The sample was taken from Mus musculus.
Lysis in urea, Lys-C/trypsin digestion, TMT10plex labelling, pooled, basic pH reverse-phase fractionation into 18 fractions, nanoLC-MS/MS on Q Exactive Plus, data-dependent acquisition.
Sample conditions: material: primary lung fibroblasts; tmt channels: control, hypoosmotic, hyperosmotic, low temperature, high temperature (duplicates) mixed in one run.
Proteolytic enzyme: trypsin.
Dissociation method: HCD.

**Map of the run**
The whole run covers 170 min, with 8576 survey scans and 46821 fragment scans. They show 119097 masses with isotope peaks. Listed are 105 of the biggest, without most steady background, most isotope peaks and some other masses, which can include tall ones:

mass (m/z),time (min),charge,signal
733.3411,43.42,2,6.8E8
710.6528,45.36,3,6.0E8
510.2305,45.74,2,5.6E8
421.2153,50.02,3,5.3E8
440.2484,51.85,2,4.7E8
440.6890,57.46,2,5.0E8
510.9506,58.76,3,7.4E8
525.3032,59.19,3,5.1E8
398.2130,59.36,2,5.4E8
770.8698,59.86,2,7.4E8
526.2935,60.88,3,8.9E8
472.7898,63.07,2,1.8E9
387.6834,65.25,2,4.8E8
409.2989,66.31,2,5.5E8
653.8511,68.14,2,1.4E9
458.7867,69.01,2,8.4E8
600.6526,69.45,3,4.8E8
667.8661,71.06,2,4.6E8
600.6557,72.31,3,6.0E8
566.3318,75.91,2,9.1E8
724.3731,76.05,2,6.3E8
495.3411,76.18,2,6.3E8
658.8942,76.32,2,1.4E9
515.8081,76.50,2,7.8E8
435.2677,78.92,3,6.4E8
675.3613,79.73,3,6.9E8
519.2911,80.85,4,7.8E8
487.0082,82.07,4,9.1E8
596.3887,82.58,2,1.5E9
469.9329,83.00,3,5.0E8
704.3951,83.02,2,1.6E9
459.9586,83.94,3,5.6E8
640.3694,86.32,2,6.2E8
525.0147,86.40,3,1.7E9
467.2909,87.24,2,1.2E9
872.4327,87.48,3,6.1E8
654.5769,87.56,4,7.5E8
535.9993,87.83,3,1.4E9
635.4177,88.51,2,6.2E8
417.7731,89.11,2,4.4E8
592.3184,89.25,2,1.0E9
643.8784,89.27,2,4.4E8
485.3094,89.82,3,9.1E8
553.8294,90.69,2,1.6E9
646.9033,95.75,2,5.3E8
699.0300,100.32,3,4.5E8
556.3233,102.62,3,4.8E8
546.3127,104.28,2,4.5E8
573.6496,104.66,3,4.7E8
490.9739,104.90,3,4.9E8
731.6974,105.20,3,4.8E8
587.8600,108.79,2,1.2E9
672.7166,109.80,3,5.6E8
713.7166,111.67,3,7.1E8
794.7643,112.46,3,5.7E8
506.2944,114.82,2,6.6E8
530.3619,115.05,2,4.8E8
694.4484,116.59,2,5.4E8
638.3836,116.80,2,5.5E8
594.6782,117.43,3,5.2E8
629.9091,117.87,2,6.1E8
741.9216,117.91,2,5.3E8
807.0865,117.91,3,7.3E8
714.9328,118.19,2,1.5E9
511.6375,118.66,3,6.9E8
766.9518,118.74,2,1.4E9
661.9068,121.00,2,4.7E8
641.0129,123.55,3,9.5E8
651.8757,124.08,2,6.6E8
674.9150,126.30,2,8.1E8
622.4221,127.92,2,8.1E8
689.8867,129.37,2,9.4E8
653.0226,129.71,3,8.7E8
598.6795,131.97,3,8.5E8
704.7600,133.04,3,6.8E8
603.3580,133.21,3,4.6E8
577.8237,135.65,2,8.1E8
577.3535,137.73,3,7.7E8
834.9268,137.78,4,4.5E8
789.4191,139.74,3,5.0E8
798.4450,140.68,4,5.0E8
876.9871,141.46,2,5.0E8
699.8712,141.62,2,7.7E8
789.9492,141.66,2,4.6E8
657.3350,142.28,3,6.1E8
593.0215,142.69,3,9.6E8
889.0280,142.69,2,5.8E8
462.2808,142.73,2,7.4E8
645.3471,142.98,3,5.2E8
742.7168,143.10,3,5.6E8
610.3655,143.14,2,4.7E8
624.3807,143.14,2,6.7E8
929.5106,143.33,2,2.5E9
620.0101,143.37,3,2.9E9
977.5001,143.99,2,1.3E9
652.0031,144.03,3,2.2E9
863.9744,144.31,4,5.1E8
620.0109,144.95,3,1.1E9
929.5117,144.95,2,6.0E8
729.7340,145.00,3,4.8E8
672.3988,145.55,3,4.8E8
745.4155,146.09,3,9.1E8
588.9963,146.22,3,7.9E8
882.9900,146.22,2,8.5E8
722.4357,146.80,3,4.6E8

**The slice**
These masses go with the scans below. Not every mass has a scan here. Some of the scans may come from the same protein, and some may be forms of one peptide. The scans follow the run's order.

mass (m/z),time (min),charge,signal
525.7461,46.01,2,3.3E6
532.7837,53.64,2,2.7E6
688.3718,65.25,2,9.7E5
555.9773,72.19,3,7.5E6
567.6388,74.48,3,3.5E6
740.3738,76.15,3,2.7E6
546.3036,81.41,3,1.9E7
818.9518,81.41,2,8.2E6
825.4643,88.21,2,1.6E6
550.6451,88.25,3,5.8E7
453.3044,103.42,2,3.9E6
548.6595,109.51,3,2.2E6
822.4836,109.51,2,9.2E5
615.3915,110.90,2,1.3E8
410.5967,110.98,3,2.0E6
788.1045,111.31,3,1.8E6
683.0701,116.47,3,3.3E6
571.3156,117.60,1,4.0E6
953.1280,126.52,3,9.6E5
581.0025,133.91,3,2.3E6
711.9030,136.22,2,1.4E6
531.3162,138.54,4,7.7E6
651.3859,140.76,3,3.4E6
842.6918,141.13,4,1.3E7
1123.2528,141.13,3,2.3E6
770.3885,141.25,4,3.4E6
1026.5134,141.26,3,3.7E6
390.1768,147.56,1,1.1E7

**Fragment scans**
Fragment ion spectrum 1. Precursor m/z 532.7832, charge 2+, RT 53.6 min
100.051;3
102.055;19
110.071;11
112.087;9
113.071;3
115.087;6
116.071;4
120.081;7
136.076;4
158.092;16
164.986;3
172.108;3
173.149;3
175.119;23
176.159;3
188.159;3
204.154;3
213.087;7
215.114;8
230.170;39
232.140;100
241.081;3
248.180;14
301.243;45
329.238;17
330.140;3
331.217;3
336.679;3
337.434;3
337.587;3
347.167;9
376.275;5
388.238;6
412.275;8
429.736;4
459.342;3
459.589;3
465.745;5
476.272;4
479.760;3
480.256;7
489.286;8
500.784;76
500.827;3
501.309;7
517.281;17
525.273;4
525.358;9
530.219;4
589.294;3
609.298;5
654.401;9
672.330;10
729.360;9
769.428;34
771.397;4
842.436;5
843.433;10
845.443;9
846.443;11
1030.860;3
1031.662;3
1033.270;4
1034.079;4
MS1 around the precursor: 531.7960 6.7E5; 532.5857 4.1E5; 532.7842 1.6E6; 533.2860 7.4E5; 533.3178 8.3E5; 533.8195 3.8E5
Call: [+229.1629]-VM[+15.9949]LEDGR, 99%
Source protein: Polyadenylate-binding protein (Pabpc4, Q6PHQ9)
Matched peaks: {"y(1)": 175.119, "y(2)": 232.140, "y(3)": 347.167, "y(5)": 589.294, "b(1)": 329.238, "b(2)": 476.272, "y(1)-NH3": 158.092, "y(2)-NH3": 215.114, "y(3)-NH3": 330.140, "y(6)-CH4SO": 672.330, "b(2)-CH4SO": 412.275, "b(3)-CH4SO": 525.358, "b(4)-CH4SO": 654.401, "b(5)-CH4SO": 769.428, "a(1)": 301.243, "p-CH4SO²⁺": 500.784, "E immonium": 102.055, "R-NH3 immonium": 112.087, "intact tag": 230.170}

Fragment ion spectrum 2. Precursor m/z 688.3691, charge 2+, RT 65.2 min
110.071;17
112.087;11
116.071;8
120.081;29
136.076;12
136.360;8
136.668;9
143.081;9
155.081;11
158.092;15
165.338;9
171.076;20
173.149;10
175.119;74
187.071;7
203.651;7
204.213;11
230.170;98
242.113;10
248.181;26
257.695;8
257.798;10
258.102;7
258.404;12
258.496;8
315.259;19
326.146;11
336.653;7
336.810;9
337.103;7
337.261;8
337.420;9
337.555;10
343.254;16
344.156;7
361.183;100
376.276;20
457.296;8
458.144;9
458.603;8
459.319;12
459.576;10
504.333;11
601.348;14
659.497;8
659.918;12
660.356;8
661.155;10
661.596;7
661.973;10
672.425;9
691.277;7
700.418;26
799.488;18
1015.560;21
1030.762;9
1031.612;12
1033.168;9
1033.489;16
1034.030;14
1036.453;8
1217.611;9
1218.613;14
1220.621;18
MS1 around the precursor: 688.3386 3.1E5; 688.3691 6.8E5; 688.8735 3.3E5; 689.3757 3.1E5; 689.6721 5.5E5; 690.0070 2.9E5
Call: [+229.1629]-LNGSVVTDGER, 98%
Source protein: Tubulin-specific chaperone cofactor E-like protein (Tbcel, Q8C5W3)
Matched peaks: {"y(1)": 175.119, "y(3)": 361.183, "y(10)": 1033.489, "b(1)": 343.254, "b(2)": 457.296, "b(4)": 601.348, "b(5)": 700.418, "b(6)": 799.488, "b(8)": 1015.560, "y(1)-NH3": 158.092, "y(3)-NH3": 344.156, "a(1)": 315.259, "a(5)": 672.425, "R-NH3 immonium": 112.087, "intact tag": 230.170}

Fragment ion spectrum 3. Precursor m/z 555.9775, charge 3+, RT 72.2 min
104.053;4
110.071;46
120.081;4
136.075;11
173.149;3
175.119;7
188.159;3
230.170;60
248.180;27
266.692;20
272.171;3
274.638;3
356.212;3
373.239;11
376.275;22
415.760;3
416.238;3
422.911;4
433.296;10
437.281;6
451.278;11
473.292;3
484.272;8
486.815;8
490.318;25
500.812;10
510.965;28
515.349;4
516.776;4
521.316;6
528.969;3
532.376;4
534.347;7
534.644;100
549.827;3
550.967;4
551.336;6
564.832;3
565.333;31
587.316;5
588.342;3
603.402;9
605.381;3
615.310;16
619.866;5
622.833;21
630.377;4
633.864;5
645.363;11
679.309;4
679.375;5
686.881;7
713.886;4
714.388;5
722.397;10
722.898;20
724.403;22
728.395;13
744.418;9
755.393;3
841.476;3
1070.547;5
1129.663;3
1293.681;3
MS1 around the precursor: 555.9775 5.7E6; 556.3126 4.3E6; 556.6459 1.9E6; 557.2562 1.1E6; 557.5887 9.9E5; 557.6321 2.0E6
Call: [+229.1629]-M[+15.9949]NGMLLNDRK[+229.1629], 90%
Source protein: Polyadenylate-binding protein (Pabpc4, Q6PHQ9) (or a close relative)
Matched peaks: {"y(1)": 376.275, "y(2)": 532.376, "y(2)²⁺": 266.692, "y(8)²⁺": 588.342, "y(9)²⁺": 645.363, "b(4)": 679.309, "y(2)-NH3": 515.349, "y(3)-NH3": 630.377, "y(4)-NH3": 744.418, "b(3)-CH4SO": 484.272, "b(4)-CH4SO": 615.310, "b(5)-CH4SO": 728.395, "b(6)-CH4SO": 841.476, "b(8)-CH4SO": 1070.547, "p-CH4SO³⁺": 534.644, "M immonium": 104.053, "intact tag": 230.170}

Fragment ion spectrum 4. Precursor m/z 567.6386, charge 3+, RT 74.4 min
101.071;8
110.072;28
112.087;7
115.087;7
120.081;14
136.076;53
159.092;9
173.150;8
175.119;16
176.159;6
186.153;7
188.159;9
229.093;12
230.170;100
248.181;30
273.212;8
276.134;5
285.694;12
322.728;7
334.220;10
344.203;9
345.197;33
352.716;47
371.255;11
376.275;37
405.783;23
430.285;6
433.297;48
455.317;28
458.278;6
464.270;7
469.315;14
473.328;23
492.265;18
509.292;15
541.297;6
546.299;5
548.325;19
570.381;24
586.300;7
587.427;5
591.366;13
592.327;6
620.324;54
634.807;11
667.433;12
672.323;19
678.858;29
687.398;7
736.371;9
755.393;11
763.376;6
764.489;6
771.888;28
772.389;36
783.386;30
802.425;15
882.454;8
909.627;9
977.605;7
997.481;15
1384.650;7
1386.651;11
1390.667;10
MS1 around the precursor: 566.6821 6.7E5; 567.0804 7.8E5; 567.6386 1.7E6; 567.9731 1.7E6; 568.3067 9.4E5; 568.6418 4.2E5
Call: [+229.1629]-DFQYVDRDGK[+229.1629], 99%
Source protein: Epsin-1 (Epn1, Q80VP1)
Matched peaks: {"y(1)": 376.275, "y(2)": 433.297, "y(3)": 548.325, "y(4)²⁺": 352.716, "y(7)²⁺": 541.297, "y(9)²⁺": 678.858, "b(1)": 345.197, "b(2)": 492.265, "b(3)": 620.324, "b(4)": 783.386, "b(5)": 882.454, "b(6)": 997.481, "b(8)²⁺": 634.807, "y(4)-NH3": 687.398, "y(4)-NH3²⁺": 344.203, "y(5)-NH3": 802.425, "a(2)": 464.270, "a(3)": 592.327, "a(4)": 755.393, "internal FQ": 276.134, "Q immonium": 101.071, "R-NH3 immonium": 112.087, "F immonium": 120.081, "Y immonium": 136.076, "intact tag": 230.170}

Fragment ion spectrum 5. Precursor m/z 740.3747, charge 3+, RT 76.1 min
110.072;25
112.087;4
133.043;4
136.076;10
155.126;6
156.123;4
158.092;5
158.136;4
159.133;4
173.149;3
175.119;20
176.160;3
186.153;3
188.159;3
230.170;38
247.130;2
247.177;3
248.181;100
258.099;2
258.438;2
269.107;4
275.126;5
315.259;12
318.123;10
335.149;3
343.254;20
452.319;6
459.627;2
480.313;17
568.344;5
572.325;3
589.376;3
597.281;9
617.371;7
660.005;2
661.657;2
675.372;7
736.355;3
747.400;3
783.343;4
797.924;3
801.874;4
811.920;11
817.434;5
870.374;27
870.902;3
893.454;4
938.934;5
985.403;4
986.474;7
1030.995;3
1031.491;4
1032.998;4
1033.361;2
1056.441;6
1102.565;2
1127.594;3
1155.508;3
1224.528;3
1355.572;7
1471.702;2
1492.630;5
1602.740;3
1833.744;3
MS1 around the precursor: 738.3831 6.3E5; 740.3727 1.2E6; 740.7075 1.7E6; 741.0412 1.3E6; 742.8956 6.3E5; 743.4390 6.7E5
Call: no reliable match

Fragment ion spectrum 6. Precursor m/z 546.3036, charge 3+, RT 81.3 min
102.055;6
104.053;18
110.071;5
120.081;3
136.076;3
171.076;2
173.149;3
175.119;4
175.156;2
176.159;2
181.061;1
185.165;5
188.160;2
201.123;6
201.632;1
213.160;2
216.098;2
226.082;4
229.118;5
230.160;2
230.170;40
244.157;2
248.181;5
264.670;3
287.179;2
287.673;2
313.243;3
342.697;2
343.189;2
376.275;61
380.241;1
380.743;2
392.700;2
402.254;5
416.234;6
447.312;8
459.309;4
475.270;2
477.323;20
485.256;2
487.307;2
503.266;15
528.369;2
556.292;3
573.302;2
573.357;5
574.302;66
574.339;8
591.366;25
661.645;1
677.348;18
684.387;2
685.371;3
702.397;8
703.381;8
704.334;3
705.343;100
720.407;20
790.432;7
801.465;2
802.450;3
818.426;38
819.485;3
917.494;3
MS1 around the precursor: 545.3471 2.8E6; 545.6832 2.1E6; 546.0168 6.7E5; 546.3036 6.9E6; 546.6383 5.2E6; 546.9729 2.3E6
Call: [+229.1629]-GESAMLVENTK[+229.1629], 99%
Source protein: Reticulon-4 (Rtn4, Q99P72)
Matched peaks: {"y(1)": 376.275, "y(2)": 477.323, "y(3)": 591.366, "y(4)": 720.407, "b(2)": 416.234, "b(3)": 503.266, "b(4)": 574.302, "b(5)": 705.343, "b(6)": 818.426, "b(7)": 917.494, "y(2)-H2O": 459.309, "y(2)-H2O²⁺": 230.160, "y(3)-H2O": 573.357, "y(3)-NH3": 574.339, "y(3)-H2O²⁺": 287.179, "y(3)-NH3²⁺": 287.673, "y(4)-H2O": 702.397, "y(4)-NH3": 703.381, "y(5)-H2O": 801.465, "y(5)-NH3": 802.450, "b(3)-H2O": 485.256, "b(4)-H2O": 556.292, "a(3)": 475.270, "a(5)": 677.348, "a(6)": 790.432, "internal LV-CO": 185.165, "internal VE-CO": 201.123, "internal LV": 213.160, "internal NT": 216.098, "internal VE": 229.118, "E immonium": 102.055, "M immonium": 104.053, "intact tag": 230.170}

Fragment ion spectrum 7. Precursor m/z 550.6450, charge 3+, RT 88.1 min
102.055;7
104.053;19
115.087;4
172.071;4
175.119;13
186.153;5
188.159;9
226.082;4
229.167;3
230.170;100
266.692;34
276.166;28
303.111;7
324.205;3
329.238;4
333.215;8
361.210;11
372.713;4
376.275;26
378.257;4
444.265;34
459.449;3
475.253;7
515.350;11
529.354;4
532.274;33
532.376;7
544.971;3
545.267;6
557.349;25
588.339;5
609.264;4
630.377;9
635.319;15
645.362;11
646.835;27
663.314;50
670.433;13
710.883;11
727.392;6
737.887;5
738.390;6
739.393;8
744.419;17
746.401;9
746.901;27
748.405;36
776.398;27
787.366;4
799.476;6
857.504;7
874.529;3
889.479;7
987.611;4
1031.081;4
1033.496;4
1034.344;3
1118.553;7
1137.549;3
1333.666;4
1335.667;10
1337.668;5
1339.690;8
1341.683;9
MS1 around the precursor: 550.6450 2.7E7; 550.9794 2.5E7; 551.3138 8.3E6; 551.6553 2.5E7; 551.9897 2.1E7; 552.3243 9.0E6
Compared with scan 3, this peptide measures about 16.00 Da lighter. Shared peaks include that scan's y(1), y(2), y(2)²⁺, y(8)²⁺ and y(9)²⁺. Moved by the same mass: that scan's b(4) to 663.314.
Call: [+229.1629]-MNGMLLNDRK[+229.1629], 99%
Source protein: Polyadenylate-binding protein (Pabpc4, Q6PHQ9) (or a close relative)
Matched peaks: {"y(1)": 376.275, "y(2)": 532.376, "y(2)²⁺": 266.692, "y(3)²⁺": 324.205, "y(5)": 874.529, "y(6)": 987.611, "y(8)²⁺": 588.339, "y(9)²⁺": 645.362, "b(1)": 361.210, "b(2)": 475.253, "b(3)": 532.274, "b(4)": 663.314, "b(5)": 776.398, "b(6)": 889.479, "b(8)": 1118.553, "y(2)-NH3": 515.350, "y(3)-NH3": 630.377, "y(4)-NH3": 744.419, "y(4)-NH3²⁺": 372.713, "y(5)-NH3": 857.504, "a(1)": 333.215, "a(4)": 635.319, "a(5)": 748.405, "p-NH3³⁺": 544.971, "internal NGM": 303.111, "M immonium": 104.053, "intact tag": 230.170}

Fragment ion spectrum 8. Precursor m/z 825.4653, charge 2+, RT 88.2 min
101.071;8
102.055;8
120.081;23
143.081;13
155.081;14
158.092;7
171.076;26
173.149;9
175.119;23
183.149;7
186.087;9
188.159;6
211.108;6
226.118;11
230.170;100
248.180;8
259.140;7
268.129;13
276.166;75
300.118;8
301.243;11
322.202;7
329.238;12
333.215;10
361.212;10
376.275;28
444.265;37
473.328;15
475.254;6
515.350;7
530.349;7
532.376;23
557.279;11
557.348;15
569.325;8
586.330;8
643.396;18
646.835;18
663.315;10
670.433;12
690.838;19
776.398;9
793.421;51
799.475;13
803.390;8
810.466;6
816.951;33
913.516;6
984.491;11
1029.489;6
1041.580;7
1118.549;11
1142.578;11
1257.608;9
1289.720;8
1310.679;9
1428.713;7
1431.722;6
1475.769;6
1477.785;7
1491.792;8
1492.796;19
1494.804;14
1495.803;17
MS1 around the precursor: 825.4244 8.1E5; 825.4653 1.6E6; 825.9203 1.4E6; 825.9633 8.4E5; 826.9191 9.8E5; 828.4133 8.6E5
The same neutral mass as scan 7, in a different charge state and at about the same time. Recurring here: that scan's b(1), b(2), b(4), b(5), b(8), y(1) and y(2).
Call: [+229.1629]-MNGMLLNDRK[+229.1629], 99%
Source protein: Polyadenylate-binding protein (Pabpc4, Q6PHQ9) (or a close relative)
Matched peaks: {"y(1)": 376.275, "y(2)": 532.376, "y(9)": 1289.720, "b(1)": 361.212, "b(2)": 475.254, "b(4)": 663.315, "b(5)": 776.398, "b(8)": 1118.549, "y(2)-NH3": 515.350, "a(1)": 333.215, "p-NH3²⁺": 816.951, "intact tag": 230.170}
Probable second peptide in the scan: [+229.1629]-VDILENQAM[+15.9949]DTR/2 at m/z 825.42, with y(1) 175.119, y(2) 276.166, b(2) 444.265, b(3) 557.348, b(4) 670.433, b(5) 799.475, b(6) 913.516, b(7) 1041.580

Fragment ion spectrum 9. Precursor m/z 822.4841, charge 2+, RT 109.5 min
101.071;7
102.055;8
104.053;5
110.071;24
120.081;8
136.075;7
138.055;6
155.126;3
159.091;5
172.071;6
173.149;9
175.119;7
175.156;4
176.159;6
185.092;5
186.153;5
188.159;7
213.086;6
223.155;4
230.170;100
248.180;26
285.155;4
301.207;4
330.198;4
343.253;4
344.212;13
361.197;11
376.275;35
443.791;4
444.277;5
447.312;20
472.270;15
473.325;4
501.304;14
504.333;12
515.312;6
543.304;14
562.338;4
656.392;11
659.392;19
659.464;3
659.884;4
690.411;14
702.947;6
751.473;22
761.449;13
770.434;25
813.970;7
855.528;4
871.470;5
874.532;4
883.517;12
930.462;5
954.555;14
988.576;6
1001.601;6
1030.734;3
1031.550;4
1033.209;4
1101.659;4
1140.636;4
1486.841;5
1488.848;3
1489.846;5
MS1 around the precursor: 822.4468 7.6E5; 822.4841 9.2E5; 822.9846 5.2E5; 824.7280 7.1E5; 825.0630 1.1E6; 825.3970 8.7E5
Call: [+229.1629]-NQALNIAWQK[+229.1629], 99%
Source protein: Structural maintenance of chromosomes protein 2 (Smc2, Q8CG48)
Matched peaks: {"y(1)": 376.275, "y(2)": 504.333, "y(3)": 690.411, "y(4)": 761.449, "y(5)": 874.532, "y(6)": 988.576, "y(7)": 1101.659, "b(1)": 344.212, "b(2)": 472.270, "b(3)": 543.304, "b(4)": 656.392, "b(5)": 770.434, "b(6)": 883.517, "b(7)": 954.555, "b(8)": 1140.636, "a(2)": 444.277, "a(3)": 515.312, "a(6)": 855.528, "p-NH3²⁺": 813.970, "Q immonium": 101.071, "W immonium": 159.091, "intact tag": 230.170}

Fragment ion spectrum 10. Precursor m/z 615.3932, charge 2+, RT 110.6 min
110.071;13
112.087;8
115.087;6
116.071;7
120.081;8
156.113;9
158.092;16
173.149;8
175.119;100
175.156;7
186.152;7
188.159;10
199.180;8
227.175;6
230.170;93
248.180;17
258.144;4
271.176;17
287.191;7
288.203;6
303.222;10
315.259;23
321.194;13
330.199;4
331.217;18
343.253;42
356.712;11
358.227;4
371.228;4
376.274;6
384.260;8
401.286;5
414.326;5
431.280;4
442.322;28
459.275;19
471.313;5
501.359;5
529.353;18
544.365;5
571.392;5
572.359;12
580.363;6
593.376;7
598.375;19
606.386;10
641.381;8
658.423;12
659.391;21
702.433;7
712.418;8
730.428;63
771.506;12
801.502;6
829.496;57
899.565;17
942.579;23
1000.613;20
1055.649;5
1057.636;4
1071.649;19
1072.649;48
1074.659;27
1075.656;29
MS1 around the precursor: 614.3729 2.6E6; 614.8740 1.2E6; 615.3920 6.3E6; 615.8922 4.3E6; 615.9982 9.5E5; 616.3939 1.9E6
Call: [+229.1629]-TQLSAVLLR, 99%
Source protein: Intercellular adhesion molecule 1 (Icam1, P13597)
Matched peaks: {"y(1)": 175.119, "y(2)": 288.203, "y(3)": 401.286, "y(5)": 571.392, "y(6)": 658.423, "y(7)": 771.506, "y(8)": 899.565, "b(1)": 331.217, "b(2)": 459.275, "b(3)": 572.359, "b(4)": 659.391, "b(5)": 730.428, "b(6)": 829.496, "b(7)": 942.579, "y(1)-NH3": 158.092, "y(2)-NH3": 271.176, "y(3)-NH3": 384.260, "b(4)-H2O": 641.381, "b(5)-H2O": 712.418, "a(1)": 303.222, "a(2)": 431.280, "a(3)": 544.365, "a(5)": 702.433, "a(6)": 801.502, "p-H2O²⁺": 606.386, "internal LL-CO": 199.180, "internal LL": 227.175, "internal SAV": 258.144, "internal LSAV": 371.228, "R-NH3 immonium": 112.087, "intact tag": 230.170}

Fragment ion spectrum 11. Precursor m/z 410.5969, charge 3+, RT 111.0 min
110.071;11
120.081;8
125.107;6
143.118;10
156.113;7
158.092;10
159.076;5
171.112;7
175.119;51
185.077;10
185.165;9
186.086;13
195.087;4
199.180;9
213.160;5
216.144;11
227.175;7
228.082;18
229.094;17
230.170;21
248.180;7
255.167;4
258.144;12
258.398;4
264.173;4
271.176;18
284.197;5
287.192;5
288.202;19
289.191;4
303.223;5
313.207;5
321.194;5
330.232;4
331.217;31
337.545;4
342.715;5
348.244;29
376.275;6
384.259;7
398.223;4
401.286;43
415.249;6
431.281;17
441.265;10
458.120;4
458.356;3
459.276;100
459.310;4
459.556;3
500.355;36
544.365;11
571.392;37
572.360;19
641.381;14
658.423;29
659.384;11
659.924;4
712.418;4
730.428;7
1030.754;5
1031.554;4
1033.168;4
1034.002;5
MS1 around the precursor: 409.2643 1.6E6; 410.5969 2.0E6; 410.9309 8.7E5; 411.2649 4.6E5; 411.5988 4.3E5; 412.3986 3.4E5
Same neutral mass as scan 10, in a different charge state and at about the same time. Recurring here: scan 10's b(2), b(3), b(5), y(1), y(2), y(3), y(5) and y(6).
Call: [+229.1629]-TQLSAVLLR, 99%
Source protein: Intercellular adhesion molecule 1 (Icam1, P13597)
Matched peaks: {"y(1)": 175.119, "y(2)": 288.202, "y(3)": 401.286, "y(4)": 500.355, "y(5)": 571.392, "y(6)": 658.423, "b(1)": 331.217, "b(2)": 459.276, "b(3)": 572.360, "b(5)": 730.428, "y(1)-NH3": 158.092, "y(2)-NH3": 271.176, "y(3)-NH3": 384.259, "b(2)-H2O": 441.265, "b(4)-H2O": 641.381, "b(5)-H2O": 712.418, "a(1)": 303.223, "a(2)": 431.281, "a(3)": 544.365, "internal AV-CO": 143.118, "internal SA": 159.076, "internal AV": 171.112, "internal VL-CO": 185.165, "internal LL-CO": 199.180, "internal VL": 213.160, "internal LL": 227.175, "internal SAV": 258.144, "internal AVL": 284.197, "intact tag": 230.170}

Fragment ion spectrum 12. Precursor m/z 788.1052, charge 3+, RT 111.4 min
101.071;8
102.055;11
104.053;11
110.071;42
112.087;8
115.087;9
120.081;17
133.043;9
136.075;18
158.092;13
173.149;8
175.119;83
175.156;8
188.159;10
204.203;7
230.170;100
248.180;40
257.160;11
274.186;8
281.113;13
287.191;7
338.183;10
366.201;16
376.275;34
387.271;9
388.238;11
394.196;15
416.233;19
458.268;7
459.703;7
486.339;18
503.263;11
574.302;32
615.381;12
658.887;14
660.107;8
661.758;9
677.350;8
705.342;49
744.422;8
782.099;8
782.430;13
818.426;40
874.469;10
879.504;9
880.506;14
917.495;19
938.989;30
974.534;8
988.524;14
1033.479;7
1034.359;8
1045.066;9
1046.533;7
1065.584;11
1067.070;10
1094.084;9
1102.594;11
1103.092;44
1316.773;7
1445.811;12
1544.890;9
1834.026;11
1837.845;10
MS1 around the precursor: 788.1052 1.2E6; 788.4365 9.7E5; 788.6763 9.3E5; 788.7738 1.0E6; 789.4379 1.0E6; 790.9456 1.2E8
Compared with scan 6, this peptide measures about 725.40 Da heavier. Shared peaks include scan 6's b(2), b(3), b(4), b(5), b(6) and b(7). Moved by the same mass: scan 6's y(3) to 1316.773 (y(9) here), y(4) to 1445.811 (y(10) here).
Call: [+229.1629]-GESAMLVENTK[+229.1629]EEVIVR, 99%
Source protein: Reticulon-4 (Rtn4, Q99P72)
Matched peaks: {"y(1)": 175.119, "y(2)": 274.186, "y(3)": 387.271, "y(4)": 486.339, "y(5)": 615.381, "y(6)": 744.422, "y(9)": 1316.773, "y(9)²⁺": 658.887, "y(10)": 1445.811, "y(11)": 1544.890, "b(1)": 287.191, "b(2)": 416.233, "b(3)": 503.263, "b(4)": 574.302, "b(5)": 705.342, "b(6)": 818.426, "b(7)": 917.495, "b(8)": 1046.533, "b(12)²⁺": 874.469, "b(13)²⁺": 938.989, "b(14)²⁺": 988.524, "b(15)²⁺": 1045.066, "y(1)-NH3": 158.092, "y(2)-NH3": 257.160, "a(2)": 388.238, "a(5)": 677.350, "p-H2O³⁺": 782.099, "p-NH3³⁺": 782.430, "E immonium": 102.055, "M immonium": 104.053, "R-NH3 immonium": 112.087, "intact tag": 230.170}

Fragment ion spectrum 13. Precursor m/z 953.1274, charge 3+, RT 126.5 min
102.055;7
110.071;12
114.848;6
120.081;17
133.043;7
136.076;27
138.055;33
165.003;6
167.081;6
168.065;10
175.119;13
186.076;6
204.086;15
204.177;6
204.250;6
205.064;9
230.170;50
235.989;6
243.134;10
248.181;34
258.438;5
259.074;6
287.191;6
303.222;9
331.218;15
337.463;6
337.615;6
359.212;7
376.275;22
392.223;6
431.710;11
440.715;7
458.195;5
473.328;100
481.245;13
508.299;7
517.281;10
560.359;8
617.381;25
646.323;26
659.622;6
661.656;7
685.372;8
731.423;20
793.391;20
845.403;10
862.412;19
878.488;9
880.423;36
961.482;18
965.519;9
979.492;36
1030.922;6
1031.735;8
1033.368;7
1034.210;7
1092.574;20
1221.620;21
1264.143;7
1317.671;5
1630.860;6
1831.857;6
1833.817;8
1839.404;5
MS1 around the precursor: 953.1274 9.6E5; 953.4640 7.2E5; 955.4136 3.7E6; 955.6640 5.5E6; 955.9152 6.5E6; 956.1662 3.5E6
Call: [+229.1629]-ESAEFSVLEYSEM[+15.9949]GSSFNGSPK[+229.1629] selected as M+1, 99%
Source protein: Reticulon-4 (Rtn4, Q99P72)
Matched peaks: {"y(1)": 376.275, "y(2)": 473.328, "y(3)": 560.359, "y(4)": 617.381, "y(5)": 731.423, "y(6)": 878.488, "y(7)": 965.519, "b(1)": 359.212, "b(3)": 517.281, "b(4)": 646.323, "b(5)": 793.391, "b(6)": 880.423, "b(7)": 979.492, "b(8)": 1092.574, "b(9)": 1221.620, "b(6)-H2O": 862.412, "b(7)-H2O": 961.482, "a(1)": 331.218, "internal M[+15.9949]G": 205.064, "internal LE": 243.134, "E immonium": 102.055, "F immonium": 120.081, "Y immonium": 136.076, "intact tag": 230.170}

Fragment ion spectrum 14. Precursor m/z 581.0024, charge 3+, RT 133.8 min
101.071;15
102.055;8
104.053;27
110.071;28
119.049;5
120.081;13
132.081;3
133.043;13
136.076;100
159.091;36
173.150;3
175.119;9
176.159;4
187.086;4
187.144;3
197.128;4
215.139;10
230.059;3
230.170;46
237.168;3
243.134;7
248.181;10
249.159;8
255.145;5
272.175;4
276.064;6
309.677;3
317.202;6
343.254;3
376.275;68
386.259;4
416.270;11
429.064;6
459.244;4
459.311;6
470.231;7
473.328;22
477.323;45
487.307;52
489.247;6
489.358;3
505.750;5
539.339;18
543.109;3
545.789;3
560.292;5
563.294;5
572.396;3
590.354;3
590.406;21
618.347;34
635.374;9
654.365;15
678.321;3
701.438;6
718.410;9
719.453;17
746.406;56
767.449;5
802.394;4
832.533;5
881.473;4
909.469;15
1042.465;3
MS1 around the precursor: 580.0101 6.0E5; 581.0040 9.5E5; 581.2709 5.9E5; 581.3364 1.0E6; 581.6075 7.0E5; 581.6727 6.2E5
Call: [+229.1629]-SVAMQYLELTK[+229.1629], 99%
Source protein: von Willebrand factor A domain-containing protein 8 (Vwa8, Q8CC88)
Matched peaks: {"y(1)": 376.275, "y(2)": 477.323, "y(3)": 590.406, "y(4)": 719.453, "y(5)": 832.533, "b(1)": 317.202, "b(2)": 416.270, "b(3)": 487.307, "b(4)": 618.347, "b(5)": 746.406, "b(6)": 909.469, "y(3)-H2O": 572.396, "y(4)-H2O": 701.438, "y(9)-H2O²⁺": 654.365, "a(3)": 459.311, "a(4)": 590.354, "a(5)": 718.410, "a(6)": 881.473, "internal LT-CO": 187.144, "internal LT-H2O": 197.128, "internal LT": 215.139, "internal LE": 243.134, "Q immonium": 101.071, "E immonium": 102.055, "M immonium": 104.053, "Y immonium": 136.076, "intact tag": 230.170}

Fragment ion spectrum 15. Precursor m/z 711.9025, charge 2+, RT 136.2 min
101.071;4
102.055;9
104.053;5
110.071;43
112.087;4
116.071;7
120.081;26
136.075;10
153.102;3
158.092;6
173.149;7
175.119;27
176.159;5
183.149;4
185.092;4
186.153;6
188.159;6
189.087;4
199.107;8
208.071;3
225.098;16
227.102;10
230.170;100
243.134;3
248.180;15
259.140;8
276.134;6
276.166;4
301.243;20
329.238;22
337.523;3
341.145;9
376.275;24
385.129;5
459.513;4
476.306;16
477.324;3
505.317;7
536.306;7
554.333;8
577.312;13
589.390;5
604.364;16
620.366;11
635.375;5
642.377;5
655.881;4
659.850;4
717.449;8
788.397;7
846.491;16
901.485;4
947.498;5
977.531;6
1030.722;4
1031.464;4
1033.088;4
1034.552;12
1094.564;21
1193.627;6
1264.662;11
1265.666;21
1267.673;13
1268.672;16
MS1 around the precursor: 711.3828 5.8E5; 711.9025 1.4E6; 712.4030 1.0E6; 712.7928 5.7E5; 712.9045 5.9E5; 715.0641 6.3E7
Call: [+229.1629]-VFQLEMGLTR, 99%
Source protein: Chondroitin sulfate N-acetylgalactosaminyltransferase 2 (Csgalnact2, Q8C1F4)
Matched peaks: {"y(1)": 175.119, "y(2)": 276.166, "y(5)": 577.312, "y(8)": 947.498, "y(9)": 1094.564, "b(1)": 329.238, "b(2)": 476.306, "b(3)": 604.364, "b(4)": 717.449, "b(5)": 846.491, "b(6)": 977.531, "b(7)": 1034.552, "y(1)-NH3": 158.092, "y(2)-NH3": 259.140, "a(1)": 301.243, "Q immonium": 101.071, "E immonium": 102.055, "M immonium": 104.053, "R-NH3 immonium": 112.087, "F immonium": 120.081, "intact tag": 230.170}

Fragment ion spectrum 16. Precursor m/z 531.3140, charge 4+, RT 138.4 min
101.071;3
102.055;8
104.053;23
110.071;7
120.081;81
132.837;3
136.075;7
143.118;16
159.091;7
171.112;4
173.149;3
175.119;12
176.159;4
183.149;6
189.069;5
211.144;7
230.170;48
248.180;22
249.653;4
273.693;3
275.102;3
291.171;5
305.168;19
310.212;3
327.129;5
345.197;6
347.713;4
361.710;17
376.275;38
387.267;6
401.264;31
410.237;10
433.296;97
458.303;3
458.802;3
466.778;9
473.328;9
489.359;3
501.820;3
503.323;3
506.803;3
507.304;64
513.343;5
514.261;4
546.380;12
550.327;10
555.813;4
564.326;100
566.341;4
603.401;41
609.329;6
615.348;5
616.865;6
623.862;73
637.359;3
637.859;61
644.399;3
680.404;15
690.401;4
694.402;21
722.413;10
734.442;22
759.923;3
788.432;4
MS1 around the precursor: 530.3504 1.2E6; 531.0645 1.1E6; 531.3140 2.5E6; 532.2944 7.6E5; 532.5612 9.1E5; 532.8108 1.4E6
Call: [+229.1629]-DVK[+229.1629]PDNFLMGLGK[+229.1629] selected as M+1, 99%
Source protein: Casein kinase I isoform delta (Csnk1d, Q9DC28) (or a close relative)
Matched peaks: {"y(1)": 376.275, "y(2)": 433.296, "y(3)": 546.380, "y(3)²⁺": 273.693, "y(4)": 603.401, "y(5)": 734.442, "b(1)": 345.197, "b(3)²⁺": 401.264, "b(5)²⁺": 507.304, "b(6)²⁺": 564.326, "b(7)²⁺": 637.859, "b(8)²⁺": 694.402, "b(9)²⁺": 759.923, "b(10)²⁺": 788.432, "b(6)-NH3²⁺": 555.813, "internal GL-CO": 143.118, "internal GL": 171.112, "internal MG": 189.069, "internal PDN": 327.129, "M immonium": 104.053, "F immonium": 120.081, "intact tag": 230.170}

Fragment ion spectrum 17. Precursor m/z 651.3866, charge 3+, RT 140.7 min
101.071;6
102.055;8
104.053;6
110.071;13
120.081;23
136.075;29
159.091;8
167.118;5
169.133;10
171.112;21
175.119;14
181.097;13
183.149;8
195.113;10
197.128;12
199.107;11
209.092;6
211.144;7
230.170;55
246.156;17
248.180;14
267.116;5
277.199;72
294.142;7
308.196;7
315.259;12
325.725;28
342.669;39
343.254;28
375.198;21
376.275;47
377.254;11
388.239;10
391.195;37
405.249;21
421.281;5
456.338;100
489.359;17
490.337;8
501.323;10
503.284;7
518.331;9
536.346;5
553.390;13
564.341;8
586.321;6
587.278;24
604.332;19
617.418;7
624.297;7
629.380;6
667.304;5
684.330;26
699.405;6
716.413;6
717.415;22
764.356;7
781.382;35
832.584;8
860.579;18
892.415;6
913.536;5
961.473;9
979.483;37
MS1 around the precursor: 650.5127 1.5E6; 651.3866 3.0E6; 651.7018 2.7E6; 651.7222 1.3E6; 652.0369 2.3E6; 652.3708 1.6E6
Call: [+229.1629]-ILPPPLIPTPPPDEAR, 99%
Source protein: Sorting nexin-15 (Snx15, Q91WE1)
Matched peaks: {"y(1)": 175.119, "y(2)": 246.156, "y(3)": 375.198, "y(5)": 587.278, "y(5)²⁺": 294.142, "y(6)": 684.330, "y(6)²⁺": 342.669, "y(7)": 781.382, "y(7)²⁺": 391.195, "y(9)": 979.483, "b(1)": 343.254, "b(2)": 456.338, "b(3)": 553.390, "b(6)": 860.579, "y(6)-NH3": 667.304, "y(7)-NH3": 764.356, "y(9)-H2O": 961.473, "a(1)": 315.259, "a(6)": 832.584, "internal PP-CO": 167.118, "internal PT-CO": 171.112, "internal PT-H2O": 181.097, "internal LP-CO": 183.149, "internal PP": 195.113, "internal PT": 199.107, "internal LP": 211.144, "internal LPP": 308.196, "internal LPPP": 405.249, "internal PPLI": 421.281, "internal PPPLI": 518.331, "E immonium": 102.055, "intact tag": 230.170}
Probable second peptide in the scan: [+229.1629]-AAMTIPVMYEQLK[+229.1629]/3 at m/z 651.70, with y(1) 376.275, y(2) 489.359, b(3) 503.284, b(4) 604.332, y(3) 617.418, b(5) 717.415, b(7) 913.536

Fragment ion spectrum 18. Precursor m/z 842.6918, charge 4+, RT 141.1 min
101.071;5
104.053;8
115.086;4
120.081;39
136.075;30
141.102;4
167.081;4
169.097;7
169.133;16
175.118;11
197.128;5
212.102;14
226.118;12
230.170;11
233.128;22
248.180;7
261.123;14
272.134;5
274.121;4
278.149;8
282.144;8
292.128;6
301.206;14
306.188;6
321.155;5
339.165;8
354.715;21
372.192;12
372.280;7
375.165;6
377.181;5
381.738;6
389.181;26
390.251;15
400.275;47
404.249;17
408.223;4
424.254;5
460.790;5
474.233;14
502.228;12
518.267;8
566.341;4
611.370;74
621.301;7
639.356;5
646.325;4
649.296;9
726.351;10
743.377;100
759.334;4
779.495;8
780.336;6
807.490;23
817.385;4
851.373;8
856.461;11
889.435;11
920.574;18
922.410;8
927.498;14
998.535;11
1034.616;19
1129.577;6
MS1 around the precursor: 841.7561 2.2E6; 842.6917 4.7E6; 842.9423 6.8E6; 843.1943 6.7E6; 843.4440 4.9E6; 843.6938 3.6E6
Call: [+229.1629]-AVPNPVINPYQPAPPSGYFMAAIPQTQNR, 99%
Source protein: Polyadenylate-binding protein 1 (Pabpc1, P29341)
Matched peaks: {"y(1)": 175.118, "y(4)": 518.267, "y(5)": 646.325, "y(6)": 743.377, "y(6)²⁺": 372.192, "y(7)": 856.461, "y(8)": 927.498, "y(9)": 998.535, "y(10)": 1129.577, "y(16)²⁺": 889.435, "b(1)": 301.206, "b(2)": 400.275, "b(4)": 611.370, "b(6)": 807.490, "b(7)": 920.574, "b(8)": 1034.616, "y(2)-NH3": 272.134, "y(6)-NH3": 726.351, "a(2)": 372.280, "a(6)": 779.495, "internal PA-CO": 141.102, "internal PA": 169.097, "internal VP-CO": 169.133, "internal VP": 197.128, "internal PN": 212.102, "internal QP": 226.118, "internal PY-CO": 233.128, "internal PY": 261.123, "internal MAA": 274.121, "internal PPS": 282.144, "internal YQ": 292.128, "internal PPSG": 339.165, "internal NPY": 375.165, "internal PYQ": 389.181, "internal VPNP": 408.223, "internal NPVI": 424.254, "internal PPSGY": 502.228, "internal PPSGYF": 649.296, "Q immonium": 101.071, "M immonium": 104.053, "F immonium": 120.081, "Y immonium": 136.075, "intact tag": 230.170}

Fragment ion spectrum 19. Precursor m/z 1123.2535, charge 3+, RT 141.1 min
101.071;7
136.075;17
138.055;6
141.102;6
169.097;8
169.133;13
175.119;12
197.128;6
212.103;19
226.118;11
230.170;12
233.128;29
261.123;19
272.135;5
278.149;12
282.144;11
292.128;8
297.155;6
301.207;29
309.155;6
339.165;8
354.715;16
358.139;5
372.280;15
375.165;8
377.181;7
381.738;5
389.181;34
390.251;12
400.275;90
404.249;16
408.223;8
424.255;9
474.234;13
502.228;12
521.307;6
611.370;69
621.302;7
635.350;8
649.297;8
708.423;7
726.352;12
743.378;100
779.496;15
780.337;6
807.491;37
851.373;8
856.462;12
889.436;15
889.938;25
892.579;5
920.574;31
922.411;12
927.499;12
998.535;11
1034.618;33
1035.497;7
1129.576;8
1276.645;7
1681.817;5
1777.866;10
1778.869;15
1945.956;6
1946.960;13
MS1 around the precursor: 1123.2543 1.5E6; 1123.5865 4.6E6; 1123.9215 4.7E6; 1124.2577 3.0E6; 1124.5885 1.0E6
The same neutral mass as scan 18, in a different charge state and at about the same time. Shared peaks include scan 18's b(8), y(1), y(6), y(7), y(8), y(9), y(10) and y(16)²⁺.
Call: [+229.1629]-AVPNPVINPYQPAPPSGYFMAAIPQTQNR, 99%
Source protein: Polyadenylate-binding protein 1 (Pabpc1, P29341)
Matched peaks: {"y(1)": 175.119, "y(6)": 743.378, "y(7)": 856.462, "y(8)": 927.499, "y(9)": 998.535, "y(10)": 1129.576, "y(11)": 1276.645, "y(16)": 1777.866, "y(16)²⁺": 889.436, "y(18)": 1945.956, "b(1)": 301.207, "b(2)": 400.275, "b(4)": 611.370, "b(5)": 708.423, "b(6)": 807.491, "b(7)": 920.574, "b(8)": 1034.618, "y(2)-NH3": 272.135, "y(6)-NH3": 726.352, "a(2)": 372.280, "a(6)": 779.496, "a(7)": 892.579, "internal PA-CO": 141.102, "internal PA": 169.097, "internal VP-CO": 169.133, "internal VP": 197.128, "internal PN": 212.103, "internal QP": 226.118, "internal PY-CO": 233.128, "internal PY": 261.123, "internal PPS": 282.144, "internal YQ": 292.128, "internal QPA": 297.155, "internal PNP": 309.155, "internal PPSG": 339.165, "internal NPY": 375.165, "internal PYQ": 389.181, "internal VPNP": 408.223, "internal NPVI": 424.255, "internal PPSGY": 502.228, "internal PNPVI": 521.307, "internal PNPVIN": 635.350, "internal PPSGYF": 649.297, "Q immonium": 101.071, "Y immonium": 136.075, "intact tag": 230.170, "y(16)²⁺ 13C": 889.938, "y(16) 13C": 1778.869, "y(18) 13C": 1946.960}

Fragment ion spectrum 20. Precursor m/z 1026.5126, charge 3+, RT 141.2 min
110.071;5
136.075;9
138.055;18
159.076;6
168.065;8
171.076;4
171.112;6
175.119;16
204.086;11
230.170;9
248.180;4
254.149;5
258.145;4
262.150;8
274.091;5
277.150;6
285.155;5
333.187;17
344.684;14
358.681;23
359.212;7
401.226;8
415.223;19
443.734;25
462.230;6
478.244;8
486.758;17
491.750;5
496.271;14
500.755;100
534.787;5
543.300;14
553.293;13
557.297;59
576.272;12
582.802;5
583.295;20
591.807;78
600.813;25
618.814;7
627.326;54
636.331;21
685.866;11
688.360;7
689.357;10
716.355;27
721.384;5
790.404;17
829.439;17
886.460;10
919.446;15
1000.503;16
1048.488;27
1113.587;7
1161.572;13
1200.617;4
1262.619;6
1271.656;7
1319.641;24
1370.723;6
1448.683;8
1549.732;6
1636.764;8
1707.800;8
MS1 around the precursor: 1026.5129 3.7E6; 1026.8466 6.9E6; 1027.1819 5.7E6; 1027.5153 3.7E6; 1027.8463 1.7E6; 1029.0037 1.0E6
Call: [+229.1629]-EHGYLGNLSAVASTEGTIEETLNEASR, 99%
Source protein: Reticulon-4 (Rtn4, Q99P72)
Matched peaks: {"y(1)": 175.119, "y(2)": 262.150, "y(3)": 333.187, "y(4)": 462.230, "y(5)": 576.272, "y(6)": 689.357, "y(7)": 790.404, "y(8)": 919.446, "y(9)": 1048.488, "y(10)": 1161.572, "y(11)": 1262.619, "y(12)": 1319.641, "y(13)": 1448.683, "y(14)": 1549.732, "y(15)": 1636.764, "y(16)": 1707.800, "b(1)": 359.212, "b(2)": 496.271, "b(3)": 553.293, "b(3)²⁺": 277.150, "b(4)": 716.355, "b(4)²⁺": 358.681, "b(5)": 829.439, "b(5)²⁺": 415.223, "b(6)": 886.460, "b(6)²⁺": 443.734, "b(7)": 1000.503, "b(7)²⁺": 500.755, "b(8)": 1113.587, "b(8)²⁺": 557.297, "b(9)": 1200.617, "b(9)²⁺": 600.813, "b(10)": 1271.656, "b(10)²⁺": 636.331, "b(11)": 1370.723, "b(11)²⁺": 685.866, "b(12)²⁺": 721.384, "b(7)-H2O²⁺": 491.750, "b(9)-H2O²⁺": 591.807, "b(10)-H2O²⁺": 627.326, "a(4)": 688.360, "internal SA": 159.076, "internal LG": 171.112, "internal SAV": 258.145, "internal LGN": 285.155, "H immonium": 110.071, "Y immonium": 136.075, "intact tag": 230.170}

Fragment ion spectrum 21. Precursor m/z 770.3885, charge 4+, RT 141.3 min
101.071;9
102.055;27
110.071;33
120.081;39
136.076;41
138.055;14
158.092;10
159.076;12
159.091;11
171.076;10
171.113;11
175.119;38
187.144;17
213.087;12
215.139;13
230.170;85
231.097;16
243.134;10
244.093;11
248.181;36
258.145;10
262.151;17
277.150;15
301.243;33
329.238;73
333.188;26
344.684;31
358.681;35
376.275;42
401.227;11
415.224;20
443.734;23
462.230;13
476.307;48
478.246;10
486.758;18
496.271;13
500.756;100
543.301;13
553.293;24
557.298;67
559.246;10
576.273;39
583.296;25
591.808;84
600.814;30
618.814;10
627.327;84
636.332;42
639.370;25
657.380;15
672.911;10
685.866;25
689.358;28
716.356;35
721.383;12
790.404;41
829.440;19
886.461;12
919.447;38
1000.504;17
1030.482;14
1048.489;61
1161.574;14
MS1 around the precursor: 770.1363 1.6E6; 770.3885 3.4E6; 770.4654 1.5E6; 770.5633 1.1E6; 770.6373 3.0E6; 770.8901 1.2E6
Call: [+229.1629]-EHGYLGNLSAVASTEGTIEETLNEASR selected as M+1, 99%
Source protein: Reticulon-4 (Rtn4, Q99P72)
Matched peaks: {"y(1)": 175.119, "y(2)": 262.151, "y(3)": 333.188, "y(4)": 462.230, "y(5)": 576.273, "y(6)": 689.358, "y(7)": 790.404, "y(8)": 919.447, "y(9)": 1048.489, "y(10)": 1161.574, "b(2)": 496.271, "b(3)": 553.293, "b(3)²⁺": 277.150, "b(4)": 716.356, "b(4)²⁺": 358.681, "b(5)": 829.440, "b(5)²⁺": 415.224, "b(6)": 886.461, "b(6)²⁺": 443.734, "b(7)": 1000.504, "b(7)²⁺": 500.756, "b(8)²⁺": 557.298, "b(9)²⁺": 600.814, "b(10)²⁺": 636.332, "b(11)²⁺": 685.866, "b(12)²⁺": 721.383, "y(1)-NH3": 158.092, "y(5)-NH3": 559.246, "y(9)-H2O": 1030.482, "b(9)-H2O²⁺": 591.808, "b(10)-H2O²⁺": 627.327, "internal SA": 159.076, "internal LG": 171.113, "internal TI-CO": 187.144, "internal TE-H2O": 213.087, "internal TI": 215.139, "internal TE": 231.097, "internal IE": 243.134, "internal NE": 244.093, "internal SAV": 258.145, "E immonium": 102.055, "H immonium": 110.071, "Y immonium": 136.076, "intact tag": 230.170}

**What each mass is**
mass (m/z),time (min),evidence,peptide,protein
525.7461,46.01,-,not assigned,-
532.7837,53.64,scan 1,[+229.1629]-VM[+15.9949]LEDGR,Pabpc4
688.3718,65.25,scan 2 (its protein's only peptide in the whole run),[+229.1629]-LNGSVVTDGER,Tbcel (rests on one peptide)
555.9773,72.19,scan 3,[+229.1629]-M[+15.9949]NGMLLNDRK[+229.1629],Pabpc4 (or a close relative)
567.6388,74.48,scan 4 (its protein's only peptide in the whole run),[+229.1629]-DFQYVDRDGK[+229.1629],Epn1 (rests on one peptide)
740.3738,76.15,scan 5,not assigned,-
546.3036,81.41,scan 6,[+229.1629]-GESAMLVENTK[+229.1629],Rtn4
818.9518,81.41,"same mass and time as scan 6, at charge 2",[+229.1629]-GESAMLVENTK[+229.1629],Rtn4
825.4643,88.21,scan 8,[+229.1629]-MNGMLLNDRK[+229.1629],Pabpc4 (or a close relative)
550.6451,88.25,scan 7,[+229.1629]-MNGMLLNDRK[+229.1629],Pabpc4 (or a close relative)
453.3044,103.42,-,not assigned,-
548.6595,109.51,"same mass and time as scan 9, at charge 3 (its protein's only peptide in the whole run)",[+229.1629]-NQALNIAWQK[+229.1629],Smc2 (rests on one peptide)
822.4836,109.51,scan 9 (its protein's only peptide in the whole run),[+229.1629]-NQALNIAWQK[+229.1629],Smc2 (rests on one peptide)
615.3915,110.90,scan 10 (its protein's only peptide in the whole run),[+229.1629]-TQLSAVLLR,Icam1 (rests on one peptide)
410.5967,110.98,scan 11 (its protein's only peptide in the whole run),[+229.1629]-TQLSAVLLR,Icam1 (rests on one peptide)
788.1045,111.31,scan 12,[+229.1629]-GESAMLVENTK[+229.1629]EEVIVR,Rtn4
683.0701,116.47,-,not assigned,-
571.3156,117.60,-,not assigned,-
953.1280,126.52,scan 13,[+229.1629]-ESAEFSVLEYSEM[+15.9949]GSSFNGSPK[+229.1629] selected as M+1,Rtn4
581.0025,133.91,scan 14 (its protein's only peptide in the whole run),[+229.1629]-SVAMQYLELTK[+229.1629],Vwa8 (rests on one peptide)
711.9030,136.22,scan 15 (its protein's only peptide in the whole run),[+229.1629]-VFQLEMGLTR,Csgalnact2 (rests on one peptide)
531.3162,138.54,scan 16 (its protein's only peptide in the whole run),[+229.1629]-DVK[+229.1629]PDNFLMGLGK[+229.1629] selected as M+1,Csnk1d (or a close relative) (rests on one peptide)
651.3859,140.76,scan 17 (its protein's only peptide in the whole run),[+229.1629]-ILPPPLIPTPPPDEAR,Snx15 (rests on one peptide)
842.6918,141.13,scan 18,[+229.1629]-AVPNPVINPYQPAPPSGYFMAAIPQTQNR,Pabpc1
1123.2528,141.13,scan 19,[+229.1629]-AVPNPVINPYQPAPPSGYFMAAIPQTQNR,Pabpc1
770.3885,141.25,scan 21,[+229.1629]-EHGYLGNLSAVASTEGTIEETLNEASR selected as M+1,Rtn4
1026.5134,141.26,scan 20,[+229.1629]-EHGYLGNLSAVASTEGTIEETLNEASR,Rtn4
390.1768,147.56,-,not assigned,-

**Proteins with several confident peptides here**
- Scans 1, 3, 7 and 8: 2 peptides of Polyadenylate-binding protein (Pabpc4, Q6PHQ9). These scans cover residues 158-167 and 325-331 of its 660 residues. 1 of the peptides could also come from a close relative.
- Scans 6, 12, 13, 20 and 21: 4 peptides of Reticulon-4 (Rtn4, Q99P72). These scans cover residues 232-258 and 272-310 of its 1162 residues.